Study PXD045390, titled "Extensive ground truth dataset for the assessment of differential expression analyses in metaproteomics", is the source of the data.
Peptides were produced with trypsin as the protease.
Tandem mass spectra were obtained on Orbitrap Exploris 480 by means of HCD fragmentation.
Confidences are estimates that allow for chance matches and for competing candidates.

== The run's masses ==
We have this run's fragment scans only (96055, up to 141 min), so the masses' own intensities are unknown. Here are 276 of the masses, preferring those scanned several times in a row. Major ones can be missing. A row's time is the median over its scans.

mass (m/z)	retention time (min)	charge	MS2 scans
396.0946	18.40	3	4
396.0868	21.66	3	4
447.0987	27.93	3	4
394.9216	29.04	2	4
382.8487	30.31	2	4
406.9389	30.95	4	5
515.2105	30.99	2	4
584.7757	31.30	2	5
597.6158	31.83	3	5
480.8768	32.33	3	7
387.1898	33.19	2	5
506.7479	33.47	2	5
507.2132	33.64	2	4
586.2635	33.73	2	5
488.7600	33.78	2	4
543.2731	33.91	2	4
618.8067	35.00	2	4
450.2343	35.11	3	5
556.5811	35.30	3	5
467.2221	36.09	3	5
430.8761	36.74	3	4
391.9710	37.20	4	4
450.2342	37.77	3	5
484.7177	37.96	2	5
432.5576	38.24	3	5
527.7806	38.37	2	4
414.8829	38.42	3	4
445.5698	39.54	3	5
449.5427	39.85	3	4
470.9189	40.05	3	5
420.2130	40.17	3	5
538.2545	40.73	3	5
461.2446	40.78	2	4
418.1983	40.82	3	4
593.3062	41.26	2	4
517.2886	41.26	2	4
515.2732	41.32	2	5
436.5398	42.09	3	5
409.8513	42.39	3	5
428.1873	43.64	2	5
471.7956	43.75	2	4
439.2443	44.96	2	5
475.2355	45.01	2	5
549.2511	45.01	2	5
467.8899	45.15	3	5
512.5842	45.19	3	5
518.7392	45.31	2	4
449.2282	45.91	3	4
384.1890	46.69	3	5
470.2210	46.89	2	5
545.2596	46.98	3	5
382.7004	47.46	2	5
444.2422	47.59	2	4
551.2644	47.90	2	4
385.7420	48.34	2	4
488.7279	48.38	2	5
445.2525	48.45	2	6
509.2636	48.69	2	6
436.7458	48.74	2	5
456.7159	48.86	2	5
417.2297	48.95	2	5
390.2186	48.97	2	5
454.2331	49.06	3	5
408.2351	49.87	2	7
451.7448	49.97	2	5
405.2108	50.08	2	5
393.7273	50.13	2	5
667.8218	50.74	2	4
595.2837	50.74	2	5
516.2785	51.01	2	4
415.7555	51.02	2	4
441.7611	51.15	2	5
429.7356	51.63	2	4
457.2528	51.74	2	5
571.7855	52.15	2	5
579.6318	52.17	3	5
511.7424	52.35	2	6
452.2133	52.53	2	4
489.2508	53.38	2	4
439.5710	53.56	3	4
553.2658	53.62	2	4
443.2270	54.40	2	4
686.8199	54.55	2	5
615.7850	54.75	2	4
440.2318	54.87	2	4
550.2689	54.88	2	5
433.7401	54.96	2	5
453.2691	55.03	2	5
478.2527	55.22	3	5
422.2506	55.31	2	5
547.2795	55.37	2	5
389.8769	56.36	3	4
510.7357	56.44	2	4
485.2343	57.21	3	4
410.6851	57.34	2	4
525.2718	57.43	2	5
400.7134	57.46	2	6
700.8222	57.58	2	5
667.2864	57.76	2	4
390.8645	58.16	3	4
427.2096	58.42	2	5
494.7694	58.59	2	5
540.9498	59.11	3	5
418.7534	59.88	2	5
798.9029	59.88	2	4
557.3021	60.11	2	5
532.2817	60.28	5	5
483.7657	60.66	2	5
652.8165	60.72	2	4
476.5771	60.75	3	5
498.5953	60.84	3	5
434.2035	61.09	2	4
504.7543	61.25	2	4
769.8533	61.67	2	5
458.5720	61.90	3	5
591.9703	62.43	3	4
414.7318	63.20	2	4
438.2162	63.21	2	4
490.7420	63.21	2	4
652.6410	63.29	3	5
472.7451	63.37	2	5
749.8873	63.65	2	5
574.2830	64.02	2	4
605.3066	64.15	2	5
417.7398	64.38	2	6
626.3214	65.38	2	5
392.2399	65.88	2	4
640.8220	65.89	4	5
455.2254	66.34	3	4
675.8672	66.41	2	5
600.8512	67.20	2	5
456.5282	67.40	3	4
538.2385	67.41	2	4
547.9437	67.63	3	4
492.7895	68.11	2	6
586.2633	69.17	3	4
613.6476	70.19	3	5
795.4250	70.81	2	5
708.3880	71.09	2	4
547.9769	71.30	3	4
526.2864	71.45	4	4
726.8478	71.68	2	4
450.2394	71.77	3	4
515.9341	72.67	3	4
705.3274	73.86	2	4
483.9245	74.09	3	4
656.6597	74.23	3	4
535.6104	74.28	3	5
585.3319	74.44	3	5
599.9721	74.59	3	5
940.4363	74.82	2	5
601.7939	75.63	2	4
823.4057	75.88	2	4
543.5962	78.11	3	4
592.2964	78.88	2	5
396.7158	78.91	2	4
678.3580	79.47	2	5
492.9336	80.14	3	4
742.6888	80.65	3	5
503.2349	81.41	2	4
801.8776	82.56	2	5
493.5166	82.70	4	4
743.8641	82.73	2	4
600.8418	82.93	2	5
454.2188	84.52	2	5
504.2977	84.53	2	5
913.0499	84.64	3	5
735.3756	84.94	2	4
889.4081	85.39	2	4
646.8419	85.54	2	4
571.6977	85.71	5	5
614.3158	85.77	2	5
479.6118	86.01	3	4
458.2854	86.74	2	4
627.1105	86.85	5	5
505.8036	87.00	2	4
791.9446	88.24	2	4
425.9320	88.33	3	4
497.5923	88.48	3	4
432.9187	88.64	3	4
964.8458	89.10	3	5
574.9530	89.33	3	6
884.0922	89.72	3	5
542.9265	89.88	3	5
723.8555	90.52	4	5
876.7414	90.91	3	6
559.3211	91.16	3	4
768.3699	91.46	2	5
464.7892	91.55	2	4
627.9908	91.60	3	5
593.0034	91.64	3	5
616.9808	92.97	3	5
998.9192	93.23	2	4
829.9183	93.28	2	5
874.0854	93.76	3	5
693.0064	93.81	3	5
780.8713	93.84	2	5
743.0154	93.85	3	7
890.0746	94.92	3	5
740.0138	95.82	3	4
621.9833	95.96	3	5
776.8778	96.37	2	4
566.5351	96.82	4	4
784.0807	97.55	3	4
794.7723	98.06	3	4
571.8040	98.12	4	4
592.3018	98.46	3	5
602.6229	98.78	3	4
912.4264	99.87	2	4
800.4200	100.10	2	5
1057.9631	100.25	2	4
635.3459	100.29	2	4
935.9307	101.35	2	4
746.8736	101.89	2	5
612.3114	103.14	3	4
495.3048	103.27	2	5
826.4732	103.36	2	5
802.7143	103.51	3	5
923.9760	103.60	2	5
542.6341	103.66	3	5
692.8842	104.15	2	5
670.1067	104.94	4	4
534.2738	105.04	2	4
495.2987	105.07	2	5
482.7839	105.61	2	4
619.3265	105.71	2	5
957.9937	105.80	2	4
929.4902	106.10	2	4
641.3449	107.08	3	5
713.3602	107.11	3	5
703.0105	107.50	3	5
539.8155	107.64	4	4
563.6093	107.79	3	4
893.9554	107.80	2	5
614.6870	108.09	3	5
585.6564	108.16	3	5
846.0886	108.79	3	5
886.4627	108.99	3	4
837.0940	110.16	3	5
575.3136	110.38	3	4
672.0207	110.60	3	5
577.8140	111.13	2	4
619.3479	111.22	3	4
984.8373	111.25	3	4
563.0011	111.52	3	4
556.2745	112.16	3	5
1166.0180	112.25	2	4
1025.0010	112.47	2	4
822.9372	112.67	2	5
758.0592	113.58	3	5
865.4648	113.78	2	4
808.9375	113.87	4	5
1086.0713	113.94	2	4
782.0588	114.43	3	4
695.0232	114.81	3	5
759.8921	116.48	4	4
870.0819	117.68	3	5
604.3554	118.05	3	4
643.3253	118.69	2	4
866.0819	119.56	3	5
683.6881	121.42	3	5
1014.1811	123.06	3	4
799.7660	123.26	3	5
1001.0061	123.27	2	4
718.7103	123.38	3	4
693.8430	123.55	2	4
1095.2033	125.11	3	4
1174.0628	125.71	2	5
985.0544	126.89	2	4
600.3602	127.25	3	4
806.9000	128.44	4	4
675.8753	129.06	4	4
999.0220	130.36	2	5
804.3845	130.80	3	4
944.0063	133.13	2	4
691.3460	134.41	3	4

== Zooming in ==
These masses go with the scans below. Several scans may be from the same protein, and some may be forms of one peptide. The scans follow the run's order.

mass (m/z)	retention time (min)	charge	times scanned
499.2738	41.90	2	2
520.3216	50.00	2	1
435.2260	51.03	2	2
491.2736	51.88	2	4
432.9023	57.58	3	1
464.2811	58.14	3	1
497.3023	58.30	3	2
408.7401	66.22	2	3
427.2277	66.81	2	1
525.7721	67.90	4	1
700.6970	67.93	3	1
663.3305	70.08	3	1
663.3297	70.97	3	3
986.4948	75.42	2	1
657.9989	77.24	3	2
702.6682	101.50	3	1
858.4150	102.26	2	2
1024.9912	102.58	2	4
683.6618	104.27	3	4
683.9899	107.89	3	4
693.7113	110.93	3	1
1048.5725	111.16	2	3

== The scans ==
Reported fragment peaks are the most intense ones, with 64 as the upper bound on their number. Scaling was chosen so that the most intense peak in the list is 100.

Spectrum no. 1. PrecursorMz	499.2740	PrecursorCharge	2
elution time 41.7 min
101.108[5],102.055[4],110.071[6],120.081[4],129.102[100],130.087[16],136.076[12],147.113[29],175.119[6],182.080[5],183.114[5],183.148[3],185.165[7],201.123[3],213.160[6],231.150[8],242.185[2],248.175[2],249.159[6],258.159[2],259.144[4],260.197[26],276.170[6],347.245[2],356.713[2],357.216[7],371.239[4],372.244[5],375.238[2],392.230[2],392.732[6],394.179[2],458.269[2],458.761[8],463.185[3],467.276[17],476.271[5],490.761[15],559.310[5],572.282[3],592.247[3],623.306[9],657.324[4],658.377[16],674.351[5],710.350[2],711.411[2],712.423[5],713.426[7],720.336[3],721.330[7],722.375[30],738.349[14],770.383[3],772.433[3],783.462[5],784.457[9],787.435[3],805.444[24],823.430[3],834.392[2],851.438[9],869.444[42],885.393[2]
Explained peaks: 101.108 [a1] | 102.055 [Imm-E] | 120.081 [Imm-F] | 129.102 [y1-H2O] | 130.087 [y1-NH3] | 147.113 [y1] | 242.185 [y2-H2O] | 248.175 [a2] | 258.159 [b2-H2O] | 259.144 [b2-NH3] | 260.197 [y2] | 276.170 [b2] | 347.245 [a3] | 375.238 [b3] | 394.179 [internal-FVM[Oxidation]] | 463.185 [internal-VM[Oxidation]SE] | 467.276 [prec-CH4SO++] | 476.271 [y4] | 490.761 [prec-NH3++] | 559.310 [y5-CH4SO] | 623.306 [y5] | 658.377 [y6-CH4SO] | 674.351 [b6-CH4SO] | 710.350 [a6] | 720.336 [b6-H2O] | 722.375 [y6] | 738.349 [b6] | 787.435 [b7-CH4SO] | 805.444 [y7-CH4SO] | 851.438 [b7] | 869.444 [y7]
Matches: {"KFVM[Oxidation]SELK": "very high"}
From: Small ribosomal subunit protein uS3 (rpsC, Q1MID5, Rhizobium johnstonii)

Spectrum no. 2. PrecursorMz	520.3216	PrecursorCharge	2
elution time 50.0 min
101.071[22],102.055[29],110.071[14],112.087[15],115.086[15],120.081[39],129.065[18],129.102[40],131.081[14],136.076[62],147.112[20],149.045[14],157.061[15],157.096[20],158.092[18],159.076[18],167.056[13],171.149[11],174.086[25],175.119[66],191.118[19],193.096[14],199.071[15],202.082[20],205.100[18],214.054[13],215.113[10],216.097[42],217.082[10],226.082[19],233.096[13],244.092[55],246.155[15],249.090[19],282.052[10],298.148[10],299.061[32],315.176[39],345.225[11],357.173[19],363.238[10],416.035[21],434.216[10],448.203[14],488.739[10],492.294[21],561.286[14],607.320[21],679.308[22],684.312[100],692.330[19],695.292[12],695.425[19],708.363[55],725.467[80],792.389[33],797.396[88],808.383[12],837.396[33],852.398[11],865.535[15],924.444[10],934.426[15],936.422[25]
Explained peaks: 112.087 [Imm-R-NH3] | 131.081 [a2] | 158.092 [y1-NH3] | 159.076 [b2] | 175.119 [y1] | 215.113 [y2-NH3] | 298.148 [b3-NH3] | 315.176 [b3] | 345.225 [y3] | 363.238 [y7++] | 695.425 [b7] | 725.467 [y7] | 865.535 [b9]
Matches: {"SARPGLIIGR": "very low"}
From: Small ribosomal subunit protein uS3 (rpsC, Q1MID5, Rhizobium johnstonii), if the peptide is right

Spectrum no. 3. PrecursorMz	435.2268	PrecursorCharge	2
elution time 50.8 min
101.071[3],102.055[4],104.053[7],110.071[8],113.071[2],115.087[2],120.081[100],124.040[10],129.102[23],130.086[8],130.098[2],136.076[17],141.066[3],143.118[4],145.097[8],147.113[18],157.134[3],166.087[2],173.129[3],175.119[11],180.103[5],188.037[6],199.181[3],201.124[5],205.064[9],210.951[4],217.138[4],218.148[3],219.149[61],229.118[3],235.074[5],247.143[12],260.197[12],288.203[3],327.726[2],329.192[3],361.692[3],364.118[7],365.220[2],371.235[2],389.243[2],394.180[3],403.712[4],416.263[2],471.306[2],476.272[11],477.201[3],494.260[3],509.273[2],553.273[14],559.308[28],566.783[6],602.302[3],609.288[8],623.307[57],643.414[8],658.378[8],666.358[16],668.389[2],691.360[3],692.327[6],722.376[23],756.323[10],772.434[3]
Compared with scan 1, the neutral mass is about 128.09 Da lighter. The peaks in common include that scan's y1, y2, y4, y5 and y6. Moved by the same mass: that scan's b3 to 247.143 (b2 here).
Explained peaks: 102.055 [Imm-E] | 104.053 [Imm-M] | 120.081 [Imm-F] | 129.102 [y1-H2O] | 130.086 [y1-NH3] | 147.113 [y1] | 219.149 [a2] | 235.074 [internal-M[Oxidation]S] | 247.143 [b2] | 260.197 [y2] | 361.692 [y6++] | 364.118 [internal-M[Oxidation]SE] | 389.243 [y3] | 394.180 [b3] | 476.272 [y4] | 477.201 [internal-M[Oxidation]SEL] | 559.308 [y5-CH4SO] | 623.307 [y5] | 658.378 [y6-CH4SO] | 722.376 [y6]
Matches: {"FVM[Oxidation]SELK": "very high"}
From: Small ribosomal subunit protein uS3 (rpsC, Q1MID5, Rhizobium johnstonii)

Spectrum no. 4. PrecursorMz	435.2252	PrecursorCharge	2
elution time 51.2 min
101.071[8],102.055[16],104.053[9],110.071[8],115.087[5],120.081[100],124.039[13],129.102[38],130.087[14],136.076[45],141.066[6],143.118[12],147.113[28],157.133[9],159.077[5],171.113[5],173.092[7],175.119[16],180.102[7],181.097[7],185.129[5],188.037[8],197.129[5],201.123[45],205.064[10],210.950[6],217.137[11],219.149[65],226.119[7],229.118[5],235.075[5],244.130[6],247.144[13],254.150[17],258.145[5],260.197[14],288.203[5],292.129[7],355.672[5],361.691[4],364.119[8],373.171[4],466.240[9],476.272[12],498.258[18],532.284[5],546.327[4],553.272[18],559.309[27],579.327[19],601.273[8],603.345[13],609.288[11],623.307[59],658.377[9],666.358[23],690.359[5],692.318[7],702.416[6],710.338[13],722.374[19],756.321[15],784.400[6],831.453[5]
Same precursor as scan 3 and at about the same time. Shared peaks include that scan's b2, y1, y2, y4, y5, y6 and y6++.
Explained peaks: 102.055 [Imm-E] | 104.053 [Imm-M] | 120.081 [Imm-F] | 129.102 [y1-H2O] | 130.087 [y1-NH3] | 147.113 [y1] | 219.149 [a2] | 247.144 [b2] | 260.197 [y2] | 361.691 [y6++] | 364.119 [internal-M[Oxidation]SE] | 476.272 [y4] | 559.309 [y5-CH4SO] | 623.307 [y5] | 658.377 [y6-CH4SO] | 722.374 [y6]
Matches: {"FVM[Oxidation]SELK": "very high"}
From: Small ribosomal subunit protein uS3 (rpsC, Q1MID5, Rhizobium johnstonii)
Likely co-fragmented peptide: DIDKEVGGTLQK (3+), giving 229.118 [b2] | 546.327 [y5] | 603.345 [y6] | 702.416 [y7] | 831.453 [y8]

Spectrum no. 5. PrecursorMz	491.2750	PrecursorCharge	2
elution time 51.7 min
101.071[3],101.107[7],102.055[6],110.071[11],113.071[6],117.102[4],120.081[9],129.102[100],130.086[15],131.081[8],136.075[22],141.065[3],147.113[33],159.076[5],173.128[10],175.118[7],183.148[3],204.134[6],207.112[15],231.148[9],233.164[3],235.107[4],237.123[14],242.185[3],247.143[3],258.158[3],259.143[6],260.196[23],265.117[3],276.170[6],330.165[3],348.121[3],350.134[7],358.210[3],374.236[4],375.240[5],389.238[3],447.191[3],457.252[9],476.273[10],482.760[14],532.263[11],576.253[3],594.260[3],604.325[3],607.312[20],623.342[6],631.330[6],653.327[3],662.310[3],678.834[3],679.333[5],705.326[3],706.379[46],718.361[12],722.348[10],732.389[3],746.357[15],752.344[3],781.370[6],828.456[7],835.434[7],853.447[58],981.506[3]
Compared with scan 1, the neutral mass is about 16.00 Da lighter. Shared peaks include that scan's b2, b3, y1, y2 and y4. Moved by the same mass: that scan's b6 to 722.348, b7 to 835.434, y5 to 607.312, y6 to 706.379, y7 to 853.447.
Explained peaks: 101.107 [a1] | 102.055 [Imm-E] | 120.081 [Imm-F] | 129.102 [y1-H2O] | 130.086 [y1-NH3] | 147.113 [y1] | 242.185 [y2-H2O] | 247.143 [internal-FV] | 258.158 [b2-H2O] | 259.143 [b2-NH3] | 260.196 [y2] | 276.170 [b2] | 330.165 [internal-SEL] | 348.121 [internal-MSE] | 358.210 [b3-NH3] | 375.240 [b3] | 389.238 [y3] | 447.191 [internal-VMSE] | 476.273 [y4] | 482.760 [prec-NH3++] | 607.312 [y5] | 705.326 [b6-NH3] | 706.379 [y6] | 722.348 [b6] | 835.434 [b7] | 853.447 [y7]
Matches: {"KFVMSELK": "very high"}
From: Small ribosomal subunit protein uS3 (rpsC, Q1MID5, Rhizobium johnstonii)

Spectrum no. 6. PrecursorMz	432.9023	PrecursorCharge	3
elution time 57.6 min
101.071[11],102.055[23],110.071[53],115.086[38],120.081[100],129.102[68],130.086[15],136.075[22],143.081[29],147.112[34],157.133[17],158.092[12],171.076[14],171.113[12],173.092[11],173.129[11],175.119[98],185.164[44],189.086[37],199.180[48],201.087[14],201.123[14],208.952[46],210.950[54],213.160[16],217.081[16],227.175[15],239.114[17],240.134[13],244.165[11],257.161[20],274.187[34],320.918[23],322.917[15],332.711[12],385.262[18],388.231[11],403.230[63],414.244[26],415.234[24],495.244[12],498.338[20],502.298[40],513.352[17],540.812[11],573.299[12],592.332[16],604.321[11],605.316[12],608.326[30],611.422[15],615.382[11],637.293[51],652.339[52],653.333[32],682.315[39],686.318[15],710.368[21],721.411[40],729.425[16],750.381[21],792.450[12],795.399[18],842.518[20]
Explained peaks: 102.055 [Imm-E] | 110.071 [Imm-H] | 158.092 [y1-NH3] | 175.119 [y1] | 189.086 [a2] | 217.081 [b2] | 257.161 [y2-NH3] | 274.187 [y2] | 403.230 [y3] | 502.298 [y4] | 540.812 [y9++] | 615.382 [y5] | 682.315 [b6] | 729.425 [y6] | 795.399 [b7]
Matches: {"SETHLNIVEVR": "very high"}
From: Small ribosomal subunit protein uS3 (rpsC, Q1MID5, Rhizobium johnstonii)

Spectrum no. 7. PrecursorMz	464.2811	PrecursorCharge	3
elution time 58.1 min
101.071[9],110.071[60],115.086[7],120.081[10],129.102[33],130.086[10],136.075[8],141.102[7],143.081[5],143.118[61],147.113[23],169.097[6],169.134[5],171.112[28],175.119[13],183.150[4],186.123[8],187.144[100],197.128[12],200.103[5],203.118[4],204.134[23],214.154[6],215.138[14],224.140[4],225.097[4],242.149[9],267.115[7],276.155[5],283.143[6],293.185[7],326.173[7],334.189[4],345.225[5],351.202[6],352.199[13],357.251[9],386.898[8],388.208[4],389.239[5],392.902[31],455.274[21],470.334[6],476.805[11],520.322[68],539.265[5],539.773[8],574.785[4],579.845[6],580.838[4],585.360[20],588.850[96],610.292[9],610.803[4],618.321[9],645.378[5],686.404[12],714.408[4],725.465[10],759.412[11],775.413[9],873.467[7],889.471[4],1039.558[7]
Explained peaks: 110.071 [Imm-H] | 143.118 [internal-GL-CO] | 171.112 [internal-GL] | 175.119 [y1] | 187.144 [a2] | 197.128 [b2-H2O] | 215.138 [b2] | 225.097 [internal-HS] | 334.189 [b3-H2O] | 345.225 [y3] | 352.199 [b3] | 392.902 [y11+++] | 476.805 [y9++] | 520.322 [y10++] | 579.845 [y11-H2O++] | 588.850 [y11++] | 725.465 [y7]
Matches: {"TIHSARPGLIIGR": "very high"}
From: Small ribosomal subunit protein uS3 (rpsC, Q1MID5, Rhizobium johnstonii)

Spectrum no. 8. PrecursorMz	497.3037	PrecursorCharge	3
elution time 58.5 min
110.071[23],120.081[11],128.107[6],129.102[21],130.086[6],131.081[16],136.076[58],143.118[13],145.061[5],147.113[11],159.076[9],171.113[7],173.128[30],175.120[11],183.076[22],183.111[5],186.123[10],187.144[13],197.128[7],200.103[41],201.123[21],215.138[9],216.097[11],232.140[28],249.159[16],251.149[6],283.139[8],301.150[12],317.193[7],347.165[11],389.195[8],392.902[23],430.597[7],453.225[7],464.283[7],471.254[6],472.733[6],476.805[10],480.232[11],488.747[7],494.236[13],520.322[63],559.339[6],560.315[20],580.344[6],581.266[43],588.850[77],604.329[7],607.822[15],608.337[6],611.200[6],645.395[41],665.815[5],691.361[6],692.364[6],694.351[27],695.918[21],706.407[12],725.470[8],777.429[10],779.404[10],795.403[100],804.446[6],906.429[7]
Against scan 7, this peptide measures about 99.07 Da heavier. The peaks in common include that scan's y1, y7, y9++, y10++, y11++ and y11+++.
Explained peaks: 110.071 [Imm-H] | 173.128 [a2] | 175.120 [y1] | 183.111 [b2-H2O] | 201.123 [b2] | 232.140 [y2] | 392.902 [y11+++] | 430.597 [y12+++] | 464.283 [y13+++] | 476.805 [y9++] | 520.322 [y10++] | 580.344 [y11-NH3++] | 588.850 [y11++] | 645.395 [y12++] | 695.918 [y13++] | 725.470 [y7]
Matches: {"VTIHSARPGLIIGR": "very high"}
From: Small ribosomal subunit protein uS3 (rpsC, Q1MID5, Rhizobium johnstonii)

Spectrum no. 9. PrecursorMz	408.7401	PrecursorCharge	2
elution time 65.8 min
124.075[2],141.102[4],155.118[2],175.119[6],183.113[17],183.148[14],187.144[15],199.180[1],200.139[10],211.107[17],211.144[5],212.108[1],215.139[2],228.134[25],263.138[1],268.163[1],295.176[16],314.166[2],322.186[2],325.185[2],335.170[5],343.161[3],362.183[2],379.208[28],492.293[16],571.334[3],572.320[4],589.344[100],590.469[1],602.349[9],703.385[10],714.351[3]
Explained peaks: 175.119 [y1] | 183.148 [internal-PI-CO] | 200.139 [a2] | 211.107 [b2-NH3] | 211.144 [internal-PI] | 212.108 [b2-NH3 iso1] | 228.134 [b2] | 268.163 [internal-PIG] | 295.176 [y5++] | 322.186 [y2] | 325.185 [b3] | 362.183 [y3-NH3] | 379.208 [y3] | 492.293 [y4] | 572.320 [y5-NH3] | 589.344 [y5] | 703.385 [y6]
Matches: {"INPIGFR": "very high"}
From: Small ribosomal subunit protein uS3 (rpsC, Q1MID5, Rhizobium johnstonii)

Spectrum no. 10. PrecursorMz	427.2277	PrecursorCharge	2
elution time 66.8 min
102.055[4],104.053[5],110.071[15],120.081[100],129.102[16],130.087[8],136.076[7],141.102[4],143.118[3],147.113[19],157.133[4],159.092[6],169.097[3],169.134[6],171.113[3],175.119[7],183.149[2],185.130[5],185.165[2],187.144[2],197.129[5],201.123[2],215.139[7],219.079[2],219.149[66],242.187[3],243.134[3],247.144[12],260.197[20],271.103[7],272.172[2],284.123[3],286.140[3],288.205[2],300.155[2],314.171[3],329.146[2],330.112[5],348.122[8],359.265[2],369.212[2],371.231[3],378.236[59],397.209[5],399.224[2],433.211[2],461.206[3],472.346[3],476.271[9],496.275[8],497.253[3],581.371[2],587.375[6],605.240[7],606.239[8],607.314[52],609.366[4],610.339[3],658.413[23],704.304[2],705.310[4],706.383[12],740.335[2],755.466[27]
Compared with scan 4, the neutral mass is about 15.99 Da lighter. The peaks in common include scan 4's b2, y1, y2 and y4. Shifted by that mass: that scan's y5 to 607.314, y6 to 706.383.
Explained peaks: 102.055 [Imm-E] | 104.053 [Imm-M] | 120.081 [Imm-F] | 129.102 [y1-H2O] | 130.087 [y1-NH3] | 147.113 [y1] | 215.139 [internal-EL-CO] | 219.079 [internal-MS] | 219.149 [a2] | 242.187 [y2-H2O] | 243.134 [internal-EL] | 247.144 [b2] | 260.197 [y2] | 330.112 [internal-MSE-H2O] | 348.122 [internal-MSE] | 371.231 [y3-H2O] | 461.206 [internal-MSEL] | 476.271 [y4] | 607.314 [y5] | 706.383 [y6]
Matches: {"FVMSELK": "very high"}
From: Small ribosomal subunit protein uS3 (rpsC, Q1MID5, Rhizobium johnstonii)

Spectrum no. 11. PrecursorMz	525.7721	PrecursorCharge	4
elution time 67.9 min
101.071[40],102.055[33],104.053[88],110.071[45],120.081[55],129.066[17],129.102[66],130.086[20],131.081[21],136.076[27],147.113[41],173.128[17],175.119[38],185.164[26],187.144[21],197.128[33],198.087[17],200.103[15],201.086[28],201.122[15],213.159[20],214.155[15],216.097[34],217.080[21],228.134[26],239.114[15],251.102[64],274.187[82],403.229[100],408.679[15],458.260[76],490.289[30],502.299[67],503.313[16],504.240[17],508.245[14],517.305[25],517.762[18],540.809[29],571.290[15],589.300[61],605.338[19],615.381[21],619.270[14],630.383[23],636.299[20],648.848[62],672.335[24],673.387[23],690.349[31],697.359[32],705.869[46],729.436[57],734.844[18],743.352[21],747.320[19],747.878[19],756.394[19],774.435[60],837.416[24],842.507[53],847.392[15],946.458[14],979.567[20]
Against scan 6, this peptide measures about 803.37 Da heavier. Recurring here: that scan's y1, y2, y3, y4, y5 and y9++.
Explained peaks: 102.055 [Imm-E] | 104.053 [Imm-M] | 110.071 [Imm-H] | 173.128 [internal-LS-CO] | 175.119 [y1] | 185.164 [internal-IV-CO] | 198.087 [internal-TN-H2O] | 201.122 [internal-LS] | 213.159 [internal-IV] | 216.097 [internal-TN] | 217.080 [internal-SE] | 228.134 [internal-LN] | 239.114 [internal-TH] | 274.187 [y2] | 403.229 [y3] | 458.260 [b4] | 490.289 [y8++] | 502.299 [y4] | 540.809 [y9++] | 571.290 [b5-H2O] | 589.300 [b5] | 605.338 [y10++] | 615.381 [y5] | 648.848 [y11++] | 672.335 [b6-H2O] | 690.349 [b6] | 697.359 [y12-NH3++] | 705.869 [y12++] | 734.844 [b13-NH3++] | 743.352 [b13++] | 747.878 [y13-NH3++] | 756.394 [y13++] | 842.507 [y7] | 979.567 [y8]
Matches: {"KLSEMTNSETHLNIVEVR": "very high"}
From: Small ribosomal subunit protein uS3 (rpsC, Q1MID5, Rhizobium johnstonii)

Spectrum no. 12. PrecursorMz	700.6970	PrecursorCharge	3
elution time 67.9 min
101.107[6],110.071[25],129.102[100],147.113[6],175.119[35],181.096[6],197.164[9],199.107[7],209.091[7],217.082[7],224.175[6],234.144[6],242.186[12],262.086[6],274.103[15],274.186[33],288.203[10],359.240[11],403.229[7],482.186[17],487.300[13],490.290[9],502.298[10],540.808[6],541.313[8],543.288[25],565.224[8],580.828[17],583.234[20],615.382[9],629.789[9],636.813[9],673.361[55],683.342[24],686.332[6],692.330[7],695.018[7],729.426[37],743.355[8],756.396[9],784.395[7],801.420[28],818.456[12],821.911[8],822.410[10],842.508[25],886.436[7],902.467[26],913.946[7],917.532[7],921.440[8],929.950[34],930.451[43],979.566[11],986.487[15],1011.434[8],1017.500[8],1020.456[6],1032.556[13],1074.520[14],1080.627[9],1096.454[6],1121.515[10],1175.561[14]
The same neutral mass as scan 11, in a different charge state and at about the same time. The peaks in common include scan 11's y3, y4, y5, y7, y8, y8++, y9++ and y13++.
Explained peaks: 101.107 [a1] | 110.071 [Imm-H] | 175.119 [y1] | 224.175 [b2-H2O] | 242.186 [b2] | 274.186 [y2] | 403.229 [y3] | 490.290 [y8++] | 502.298 [y4] | 540.808 [y9++] | 541.313 [y9++ iso1] | 615.382 [y5] | 629.789 [b11++] | 686.332 [b12++] | 695.018 [prec-NH3+++] | 729.426 [y6] | 743.355 [b13++] | 756.396 [y13++] | 821.911 [y14++] | 822.410 [y14++ iso1] | 842.508 [y7] | 886.436 [y15++] | 913.946 [b16++] | 921.440 [y16-NH3++] | 929.950 [y16++] | 930.451 [y16++ iso1] | 979.566 [y8] | 986.487 [y17++] | 1020.456 [b9] | 1080.627 [y9] | 1121.515 [b10]
Matches: {"KLSEMTNSETHLNIVEVR": "very high"}
From: Small ribosomal subunit protein uS3 (rpsC, Q1MID5, Rhizobium johnstonii)

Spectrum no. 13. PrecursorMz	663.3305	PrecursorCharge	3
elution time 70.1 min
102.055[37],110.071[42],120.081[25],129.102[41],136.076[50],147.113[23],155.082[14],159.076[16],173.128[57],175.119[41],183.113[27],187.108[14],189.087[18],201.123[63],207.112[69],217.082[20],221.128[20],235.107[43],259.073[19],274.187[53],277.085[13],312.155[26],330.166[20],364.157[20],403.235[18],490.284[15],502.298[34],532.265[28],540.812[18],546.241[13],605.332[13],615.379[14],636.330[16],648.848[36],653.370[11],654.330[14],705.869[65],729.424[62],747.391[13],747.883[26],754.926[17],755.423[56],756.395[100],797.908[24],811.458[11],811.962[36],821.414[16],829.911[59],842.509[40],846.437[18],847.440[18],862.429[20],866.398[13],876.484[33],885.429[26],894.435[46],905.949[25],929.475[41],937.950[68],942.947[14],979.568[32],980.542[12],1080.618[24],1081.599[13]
Against scan 11, this peptide measures about 112.09 Da lighter. Shared peaks include that scan's y7, y8, y8++, y9++, y10++, y11++, y12++ and y13++.
Explained peaks: 102.055 [Imm-E] | 110.071 [Imm-H] | 173.128 [a2] | 175.119 [y1] | 183.113 [b2-H2O] | 189.087 [internal-SE-CO] | 201.123 [b2] | 217.082 [internal-SE] | 259.073 [internal-EM[Oxidation]-H2O] | 274.187 [y2] | 277.085 [internal-EM[Oxidation]] | 312.155 [b3-H2O] | 330.166 [b3] | 490.284 [y8++] | 502.298 [y4] | 540.812 [y9++] | 605.332 [y10++] | 615.379 [y5] | 648.848 [y11++] | 705.869 [y12++] | 729.424 [y6] | 747.391 [y13-H2O++] | 747.883 [y13-NH3++] | 756.395 [y13++] | 797.908 [y14-CH4SO++] | 829.911 [y14++] | 842.509 [y7] | 862.429 [y15-CH4SO++] | 885.429 [y15-H2O++] | 894.435 [y15++] | 905.949 [y16-CH4SO++] | 937.950 [y16++] | 979.568 [y8] | 1080.618 [y9]
Matches: {"LSEM[Oxidation]TNSETHLNIVEVR": "very high"}
From: Small ribosomal subunit protein uS3 (rpsC, Q1MID5, Rhizobium johnstonii)

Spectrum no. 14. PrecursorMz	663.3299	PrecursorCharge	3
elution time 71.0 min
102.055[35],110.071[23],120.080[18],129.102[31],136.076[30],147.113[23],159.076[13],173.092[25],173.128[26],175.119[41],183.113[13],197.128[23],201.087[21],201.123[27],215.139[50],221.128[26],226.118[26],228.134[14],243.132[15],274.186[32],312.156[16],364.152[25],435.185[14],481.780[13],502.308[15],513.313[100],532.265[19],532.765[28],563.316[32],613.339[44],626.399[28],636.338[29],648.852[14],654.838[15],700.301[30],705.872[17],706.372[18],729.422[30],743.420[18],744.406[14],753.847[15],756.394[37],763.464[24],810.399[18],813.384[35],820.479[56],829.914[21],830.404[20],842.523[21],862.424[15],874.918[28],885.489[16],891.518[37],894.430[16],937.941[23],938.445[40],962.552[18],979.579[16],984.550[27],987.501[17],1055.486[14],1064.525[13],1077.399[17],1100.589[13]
The same precursor as scan 13. The peaks in common include scan 13's y7, y8, y11++, y12++, y13++, y14++, y15++ and y16++.
Explained peaks: 102.055 [Imm-E] | 110.071 [Imm-H] | 173.128 [a2] | 175.119 [y1] | 183.113 [b2-H2O] | 201.123 [b2] | 274.186 [y2] | 312.156 [b3-H2O] | 481.780 [y8-NH3++] | 502.308 [y4] | 648.852 [y11++] | 705.872 [y12++] | 706.372 [y12++ iso1] | 729.422 [y6] | 756.394 [y13++] | 829.914 [y14++] | 842.523 [y7] | 894.430 [y15++] | 937.941 [y16++] | 938.445 [y16++ iso1] | 962.552 [y8-NH3] | 979.579 [y8]
Matches: {"LSEM[Oxidation]TNSETHLNIVEVR": "very high"}
From: Small ribosomal subunit protein uS3 (rpsC, Q1MID5, Rhizobium johnstonii)

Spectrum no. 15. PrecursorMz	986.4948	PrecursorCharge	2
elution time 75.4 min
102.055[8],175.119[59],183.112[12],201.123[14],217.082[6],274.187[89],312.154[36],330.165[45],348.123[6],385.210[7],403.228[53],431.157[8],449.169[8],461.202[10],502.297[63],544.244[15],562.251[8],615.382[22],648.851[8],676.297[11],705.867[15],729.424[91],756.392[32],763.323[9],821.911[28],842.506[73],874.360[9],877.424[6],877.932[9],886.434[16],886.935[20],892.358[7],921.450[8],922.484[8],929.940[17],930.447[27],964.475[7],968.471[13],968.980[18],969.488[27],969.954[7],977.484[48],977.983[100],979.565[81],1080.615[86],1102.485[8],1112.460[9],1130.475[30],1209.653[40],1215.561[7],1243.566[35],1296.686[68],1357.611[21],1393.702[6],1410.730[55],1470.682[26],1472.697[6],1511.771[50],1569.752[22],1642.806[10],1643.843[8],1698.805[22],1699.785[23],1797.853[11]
Relative to scan 14, the neutral mass is about 15.99 Da lighter. Recurring here: that scan's y2, y4, y6, y7, y8, y11++, y12++ and y13++. Moved by the same mass, divided by the ion's charge: scan 14's y14++ to 821.911, y15++ to 886.434, y16++ to 929.940.
Explained peaks: 102.055 [Imm-E] | 175.119 [y1] | 183.112 [b2-H2O] | 201.123 [b2] | 217.082 [internal-SE] | 274.187 [y2] | 312.154 [b3-H2O] | 330.165 [b3] | 348.123 [internal-SEM] | 403.228 [y3] | 449.169 [internal-SEMT] | 461.202 [b4] | 502.297 [y4] | 544.244 [b5-H2O] | 562.251 [b5] | 615.382 [y5] | 648.851 [y11++] | 676.297 [b6] | 705.867 [y12++] | 729.424 [y6] | 756.392 [y13++] | 763.323 [b7] | 821.911 [y14++] | 842.506 [y7] | 874.360 [b8-H2O] | 877.424 [y15-H2O++] | 877.932 [y15-H2O++ iso1] | 886.434 [y15++] | 886.935 [y15++ iso1] | 929.940 [y16++] | 930.447 [y16++ iso1] | 977.484 [prec-H2O++] | 977.983 [prec-NH3++] | 979.565 [y8] | 1080.615 [y9] | 1102.485 [a10] | 1112.460 [b10-H2O] | 1130.475 [b10] | 1209.653 [y10] | 1215.561 [a11] | 1243.566 [b11] | 1296.686 [y11] | 1357.611 [b12] | 1393.702 [y12-NH3] | 1410.730 [y12] | 1470.682 [b13] | 1511.771 [y13] | 1569.752 [b14] | 1642.806 [y14] | 1698.805 [b15] | 1797.853 [b16]
Matches: {"LSEMTNSETHLNIVEVR": "very high"}
From: Small ribosomal subunit protein uS3 (rpsC, Q1MID5, Rhizobium johnstonii)

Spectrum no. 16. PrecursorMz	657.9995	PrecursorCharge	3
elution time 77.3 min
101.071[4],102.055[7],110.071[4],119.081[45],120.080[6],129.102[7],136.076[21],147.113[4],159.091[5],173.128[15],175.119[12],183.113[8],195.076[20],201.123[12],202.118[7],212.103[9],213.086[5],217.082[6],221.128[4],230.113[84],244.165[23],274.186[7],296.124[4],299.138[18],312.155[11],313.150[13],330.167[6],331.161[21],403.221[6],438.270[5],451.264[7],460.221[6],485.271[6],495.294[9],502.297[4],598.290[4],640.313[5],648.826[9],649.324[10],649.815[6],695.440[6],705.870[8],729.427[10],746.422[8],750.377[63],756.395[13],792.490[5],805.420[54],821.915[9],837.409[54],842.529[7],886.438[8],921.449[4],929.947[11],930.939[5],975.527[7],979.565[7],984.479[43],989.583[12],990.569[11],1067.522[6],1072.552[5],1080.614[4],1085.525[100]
Same neutral mass as scan 15, in a different charge state, but 2 min later. Recurring here: scan 15's y6, y8, y9, y12++, y13++, y14++, y15++ and y16++.
Explained peaks: 102.055 [Imm-E] | 110.071 [Imm-H] | 173.128 [a2] | 175.119 [y1] | 183.113 [b2-H2O] | 201.123 [b2] | 202.118 [y3++] | 274.186 [y2] | 312.155 [b3-H2O] | 330.167 [b3] | 485.271 [y4-NH3] | 502.297 [y4] | 705.870 [y12++] | 729.427 [y6] | 756.395 [y13++] | 821.915 [y14++] | 886.438 [y15++] | 921.449 [y16-NH3++] | 929.947 [y16++] | 979.565 [y8] | 1080.614 [y9]
Matches: {"LSEMTNSETHLNIVEVR": "very high"}
From: Small ribosomal subunit protein uS3 (rpsC, Q1MID5, Rhizobium johnstonii)

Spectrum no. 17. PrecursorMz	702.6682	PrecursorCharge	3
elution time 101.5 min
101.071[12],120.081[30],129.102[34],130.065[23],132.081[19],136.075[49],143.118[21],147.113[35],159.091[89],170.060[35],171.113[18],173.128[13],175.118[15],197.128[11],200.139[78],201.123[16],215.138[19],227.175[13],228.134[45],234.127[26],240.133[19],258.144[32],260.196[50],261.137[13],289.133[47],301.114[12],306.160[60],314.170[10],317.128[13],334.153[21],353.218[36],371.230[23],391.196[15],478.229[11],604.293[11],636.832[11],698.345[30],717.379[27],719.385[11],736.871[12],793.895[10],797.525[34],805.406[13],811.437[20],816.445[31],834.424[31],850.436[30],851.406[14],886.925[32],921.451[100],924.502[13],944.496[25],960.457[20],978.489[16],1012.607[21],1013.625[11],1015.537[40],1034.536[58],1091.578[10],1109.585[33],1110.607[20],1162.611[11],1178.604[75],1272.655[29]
Explained peaks: 101.071 [Imm-Q] | 120.081 [Imm-F] | 129.102 [y1-H2O] | 136.075 [Imm-Y] | 147.113 [y1] | 159.091 [Imm-W] | 260.196 [y2] | 301.114 [internal-ADN] | 306.160 [a2] | 334.153 [b2] | 636.832 [y10++] | 698.345 [y5] | 736.871 [y12++] | 793.895 [y13++] | 811.437 [y6] | 851.406 [y14++] | 886.925 [y15++] | 960.457 [y16++] | 1091.578 [y9-H2O] | 1109.585 [y9] | 1272.655 [y10]
Matches: {"WFADNAEYGQLLH[Carbamidomethyl]EDLK": "moderate", "WFADNAEYGQLLHED[Carbamidomethyl]LK": "very low"}
Same sequence; the site is what is uncertain.
From: Small ribosomal subunit protein uS3 (rpsC, Q1MID5, Rhizobium johnstonii), if the peptide is right

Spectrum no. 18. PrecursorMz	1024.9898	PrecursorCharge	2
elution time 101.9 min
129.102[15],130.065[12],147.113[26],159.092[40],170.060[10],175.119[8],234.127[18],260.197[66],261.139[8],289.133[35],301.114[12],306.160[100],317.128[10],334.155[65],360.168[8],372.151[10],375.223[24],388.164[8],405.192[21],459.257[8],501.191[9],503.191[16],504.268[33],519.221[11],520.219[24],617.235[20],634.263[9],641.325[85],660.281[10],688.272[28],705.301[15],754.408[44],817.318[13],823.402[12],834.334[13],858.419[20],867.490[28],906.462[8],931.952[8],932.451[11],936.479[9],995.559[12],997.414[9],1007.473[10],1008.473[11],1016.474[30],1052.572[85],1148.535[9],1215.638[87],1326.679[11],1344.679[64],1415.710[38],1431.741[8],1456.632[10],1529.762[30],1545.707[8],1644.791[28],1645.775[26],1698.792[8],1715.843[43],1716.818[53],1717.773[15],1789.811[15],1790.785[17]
Explained peaks: 129.102 [y1-H2O] | 147.113 [y1] | 159.092 [Imm-W] | 260.197 [y2] | 301.114 [internal-ADN] | 306.160 [a2] | 334.155 [b2] | 372.151 [internal-ADNA] | 375.223 [y3] | 405.192 [b3] | 504.268 [y4] | 520.219 [b4] | 617.235 [b5-NH3] | 634.263 [b5] | 641.325 [y5] | 688.272 [b6-NH3] | 705.301 [b6] | 754.408 [y6] | 817.318 [b7-NH3] | 834.334 [b7] | 858.419 [y15++] | 867.490 [y7] | 931.952 [y16++] | 932.451 [y16++ iso1] | 995.559 [y8] | 997.414 [b8] | 1016.474 [prec-NH3++] | 1052.572 [y9] | 1215.638 [y10] | 1326.679 [y11-H2O] | 1344.679 [y11] | 1415.710 [y12] | 1529.762 [y13] | 1545.707 [b13] | 1644.791 [y14] | 1698.792 [y15-NH3] | 1715.843 [y15] | 1789.811 [b15]
Matches: {"WFADNAEYGQLLHEDLK": "very high"}
From: Small ribosomal subunit protein uS3 (rpsC, Q1MID5, Rhizobium johnstonii)

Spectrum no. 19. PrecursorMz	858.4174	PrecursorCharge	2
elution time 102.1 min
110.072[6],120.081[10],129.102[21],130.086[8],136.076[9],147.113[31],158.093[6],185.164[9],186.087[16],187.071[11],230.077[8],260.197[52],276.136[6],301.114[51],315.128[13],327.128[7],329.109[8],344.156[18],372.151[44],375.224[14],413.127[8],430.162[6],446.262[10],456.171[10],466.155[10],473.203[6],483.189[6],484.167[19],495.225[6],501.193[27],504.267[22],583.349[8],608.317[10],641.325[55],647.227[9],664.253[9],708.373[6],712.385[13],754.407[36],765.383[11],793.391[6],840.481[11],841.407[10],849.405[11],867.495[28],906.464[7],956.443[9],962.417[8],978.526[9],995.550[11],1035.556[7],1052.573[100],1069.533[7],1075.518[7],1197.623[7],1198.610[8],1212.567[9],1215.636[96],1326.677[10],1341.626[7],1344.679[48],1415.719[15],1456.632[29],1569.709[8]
Compared with scan 18, this peptide measures about 333.14 Da lighter. Shared peaks include that scan's y5, y6, y7, y8, y9, y10, y11 and y12. Shifted by that mass: that scan's b4 to 187.071 (b2 here), b5 to 301.114 (b3 here), b6 to 372.151 (b4 here), b7 to 501.193 (b5 here), b13 to 1212.567 (b11 here).
Explained peaks: 110.072 [Imm-H] | 129.102 [y1-H2O] | 130.086 [y1-NH3] | 136.076 [Imm-Y] | 147.113 [y1] | 158.093 [internal-NA-CO] | 186.087 [internal-NA] | 187.071 [b2] | 230.077 [internal-DN] | 260.197 [y2] | 301.114 [b3] | 315.128 [internal-NAE] | 344.156 [a4] | 372.151 [b4] | 375.224 [y3] | 483.189 [b5-H2O] | 484.167 [b5-NH3] | 501.193 [b5] | 504.267 [y4] | 608.317 [y10++] | 641.325 [y5] | 647.227 [b6-NH3] | 664.253 [b6] | 754.407 [y6] | 765.383 [y13++] | 849.405 [prec-H2O++] | 867.495 [y7] | 962.417 [b9] | 978.526 [y8-NH3] | 995.550 [y8] | 1035.556 [y9-NH3] | 1052.573 [y9] | 1197.623 [y10-H2O] | 1198.610 [y10-NH3] | 1212.567 [b11] | 1215.636 [y10] | 1326.677 [y11-H2O] | 1344.679 [y11] | 1415.719 [y12] | 1456.632 [b13] | 1569.709 [b14]
Matches: {"ADNAEYGQLLHEDLK": "very high"}
From: Small ribosomal subunit protein uS3 (rpsC, Q1MID5, Rhizobium johnstonii)

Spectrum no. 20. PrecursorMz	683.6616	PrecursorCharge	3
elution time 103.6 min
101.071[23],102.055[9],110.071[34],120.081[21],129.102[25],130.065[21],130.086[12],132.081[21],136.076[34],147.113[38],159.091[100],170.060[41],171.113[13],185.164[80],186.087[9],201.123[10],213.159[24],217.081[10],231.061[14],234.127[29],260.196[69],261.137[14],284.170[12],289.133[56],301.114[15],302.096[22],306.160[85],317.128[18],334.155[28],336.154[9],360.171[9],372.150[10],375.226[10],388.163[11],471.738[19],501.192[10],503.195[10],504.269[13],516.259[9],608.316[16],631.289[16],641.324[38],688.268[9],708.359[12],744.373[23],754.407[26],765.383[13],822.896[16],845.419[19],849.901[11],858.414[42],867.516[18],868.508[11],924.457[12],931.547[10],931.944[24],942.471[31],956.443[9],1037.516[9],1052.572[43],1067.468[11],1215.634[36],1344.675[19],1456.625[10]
Same neutral mass as scan 18, at another charge, but 2 min later. The peaks in common include that scan's y4, y5, y6, y9, y10, y11, y15++ and y16++.
Explained peaks: 101.071 [Imm-Q] | 102.055 [Imm-E] | 110.071 [Imm-H] | 120.081 [Imm-F] | 129.102 [y1-H2O] | 130.086 [y1-NH3] | 136.076 [Imm-Y] | 147.113 [y1] | 159.091 [Imm-W] | 186.087 [internal-NA] | 260.196 [y2] | 301.114 [internal-ADN] | 306.160 [a2] | 334.155 [b2] | 372.150 [internal-ADNA] | 375.226 [y3] | 504.269 [y4] | 608.316 [y10++] | 641.324 [y5] | 688.268 [b6-NH3] | 708.359 [y12++] | 754.407 [y6] | 765.383 [y13++] | 822.896 [y14++] | 849.901 [y15-NH3++] | 858.414 [y15++] | 931.944 [y16++] | 1052.572 [y9] | 1215.634 [y10] | 1344.675 [y11]
Matches: {"WFADNAEYGQLLHEDLK": "very high"}
From: Small ribosomal subunit protein uS3 (rpsC, Q1MID5, Rhizobium johnstonii)
Likely co-fragmented peptide: VLDDAVGIDHGFMTTIHSYTGDQPTLDTMHK (5+), giving 213.159 [b2] | 284.170 [y2] | 516.259 [y4] | 631.289 [y5] | 744.373 [y6] | 845.419 [y7] | 942.471 [y8]

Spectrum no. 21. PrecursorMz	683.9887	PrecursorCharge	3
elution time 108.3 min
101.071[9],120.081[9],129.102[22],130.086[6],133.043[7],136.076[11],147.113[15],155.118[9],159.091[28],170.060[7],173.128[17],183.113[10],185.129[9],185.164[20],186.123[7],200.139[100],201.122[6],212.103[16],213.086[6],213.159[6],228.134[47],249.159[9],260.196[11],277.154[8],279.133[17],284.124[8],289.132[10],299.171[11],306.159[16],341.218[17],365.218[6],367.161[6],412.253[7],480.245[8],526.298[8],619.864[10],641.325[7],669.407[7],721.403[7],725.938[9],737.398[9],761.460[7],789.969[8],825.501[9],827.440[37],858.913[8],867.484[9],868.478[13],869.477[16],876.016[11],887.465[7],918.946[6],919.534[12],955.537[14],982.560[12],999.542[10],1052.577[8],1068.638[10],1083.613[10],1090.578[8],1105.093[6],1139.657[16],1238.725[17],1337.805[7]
Against scan 18, this peptide measures about 0.98 Da heavier. Shared peaks include that scan's y1, y2, y5, y7 and y9. Shifted by that mass, divided by the ion's charge: that scan's y15++ to 858.913.
Explained peaks: 101.071 [Imm-Q] | 120.081 [Imm-F] | 129.102 [y1-H2O] | 130.086 [y1-NH3] | 136.076 [Imm-Y] | 147.113 [y1] | 159.091 [Imm-W] | 260.196 [y2] | 306.159 [a2] | 641.325 [y5] | 858.913 [y15++] | 867.484 [y7] | 1052.577 [y9]
Matches: {"WFADN[Deamidated]AEYGQLLHEDLK": "moderate"}
From: Small ribosomal subunit protein uS3 (rpsC, Q1MID5, Rhizobium johnstonii), if the peptide is right

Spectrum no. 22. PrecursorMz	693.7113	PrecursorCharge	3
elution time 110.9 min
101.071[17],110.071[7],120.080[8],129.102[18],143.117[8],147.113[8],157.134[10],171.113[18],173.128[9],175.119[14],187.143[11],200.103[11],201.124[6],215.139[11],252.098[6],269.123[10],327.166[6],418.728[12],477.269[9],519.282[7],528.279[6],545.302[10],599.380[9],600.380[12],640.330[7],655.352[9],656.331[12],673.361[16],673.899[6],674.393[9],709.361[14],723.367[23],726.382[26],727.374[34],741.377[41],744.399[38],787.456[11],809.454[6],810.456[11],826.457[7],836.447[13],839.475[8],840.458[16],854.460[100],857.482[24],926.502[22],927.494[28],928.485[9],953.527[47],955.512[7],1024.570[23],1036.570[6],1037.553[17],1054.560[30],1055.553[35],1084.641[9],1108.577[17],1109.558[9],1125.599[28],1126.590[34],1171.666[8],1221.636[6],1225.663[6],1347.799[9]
Explained peaks: none
Matches: not identified

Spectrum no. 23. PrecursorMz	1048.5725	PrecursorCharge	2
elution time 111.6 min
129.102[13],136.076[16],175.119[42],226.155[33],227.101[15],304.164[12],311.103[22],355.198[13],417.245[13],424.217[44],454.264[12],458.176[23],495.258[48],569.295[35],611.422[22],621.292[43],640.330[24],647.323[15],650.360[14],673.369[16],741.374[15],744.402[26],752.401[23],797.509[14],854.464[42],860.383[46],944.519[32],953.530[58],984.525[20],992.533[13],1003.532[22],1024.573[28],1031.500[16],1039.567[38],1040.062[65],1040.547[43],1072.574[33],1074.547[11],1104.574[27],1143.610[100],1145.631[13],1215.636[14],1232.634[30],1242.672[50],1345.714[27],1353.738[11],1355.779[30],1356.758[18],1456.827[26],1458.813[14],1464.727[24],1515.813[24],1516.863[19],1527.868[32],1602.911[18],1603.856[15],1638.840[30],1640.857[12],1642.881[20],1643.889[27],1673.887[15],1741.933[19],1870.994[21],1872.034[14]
Explained peaks: 175.119 [y1] | 226.155 [b2] | 227.101 [internal-PE] | 304.164 [y2] | 355.198 [b3] | 417.245 [y3] | 454.264 [b4] | 569.295 [b5] | 640.330 [b6] | 673.369 [y5] | 741.374 [b7] | 744.402 [y6] | 854.464 [b8] | 944.519 [y8] | 953.530 [b9] | 984.525 [y18++] | 1024.573 [b10] | 1039.567 [prec-H2O++] | 1040.062 [prec-NH3++] | 1072.574 [y9] | 1143.610 [y10] | 1242.672 [y11] | 1355.779 [y12] | 1456.827 [y13] | 1527.868 [y14] | 1642.881 [y15] | 1643.889 [y15 iso1] | 1741.933 [y16] | 1870.994 [y17]
Matches: {"KPEVDATLVAQSIAQQLER": "very high"}
From: Small ribosomal subunit protein uS3 (rpsC, Q1MID5, Rhizobium johnstonii)

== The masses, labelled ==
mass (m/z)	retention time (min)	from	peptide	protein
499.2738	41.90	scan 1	KFVM[Oxidation]SELK	rpsC
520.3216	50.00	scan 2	SARPGLIIGR (only a guess)	rpsC, if the peptide is right
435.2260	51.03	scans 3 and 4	FVM[Oxidation]SELK	rpsC
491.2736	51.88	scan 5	KFVMSELK	rpsC
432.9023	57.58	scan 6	SETHLNIVEVR	rpsC
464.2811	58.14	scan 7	TIHSARPGLIIGR	rpsC
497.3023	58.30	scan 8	VTIHSARPGLIIGR	rpsC
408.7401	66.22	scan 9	INPIGFR	rpsC
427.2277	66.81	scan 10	FVMSELK	rpsC
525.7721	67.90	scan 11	KLSEMTNSETHLNIVEVR	rpsC
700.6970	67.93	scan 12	KLSEMTNSETHLNIVEVR	rpsC
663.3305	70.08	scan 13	LSEM[Oxidation]TNSETHLNIVEVR	rpsC
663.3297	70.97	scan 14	LSEM[Oxidation]TNSETHLNIVEVR	rpsC
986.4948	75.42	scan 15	LSEMTNSETHLNIVEVR	rpsC
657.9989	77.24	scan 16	LSEMTNSETHLNIVEVR	rpsC
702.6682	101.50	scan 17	WFADNAEYGQLLH[Carbamidomethyl]EDLK (uncertain)	rpsC, if the peptide is right
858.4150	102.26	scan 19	ADNAEYGQLLHEDLK	rpsC
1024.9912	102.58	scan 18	WFADNAEYGQLLHEDLK	rpsC
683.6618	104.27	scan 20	WFADNAEYGQLLHEDLK	rpsC
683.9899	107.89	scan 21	WFADN[Deamidated]AEYGQLLHEDLK (uncertain)	rpsC, if the peptide is right
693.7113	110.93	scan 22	unassigned	-
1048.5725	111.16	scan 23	KPEVDATLVAQSIAQQLER	rpsC

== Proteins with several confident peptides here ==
- Scans 1, 3, 4, 5, 6, 7, 8, 9, 10, 11, 12, 13, 14, 15, 16, 18, 19, 20 and 23: 11 peptides of Small ribosomal subunit protein uS3 (rpsC, Q1MID5, Rhizobium johnstonii). These scans cover residues 5-11, 22-38, 41-48, 66-79 and 90-126 of its 243 residues. Scans 2, 17 and 21 may belong here too.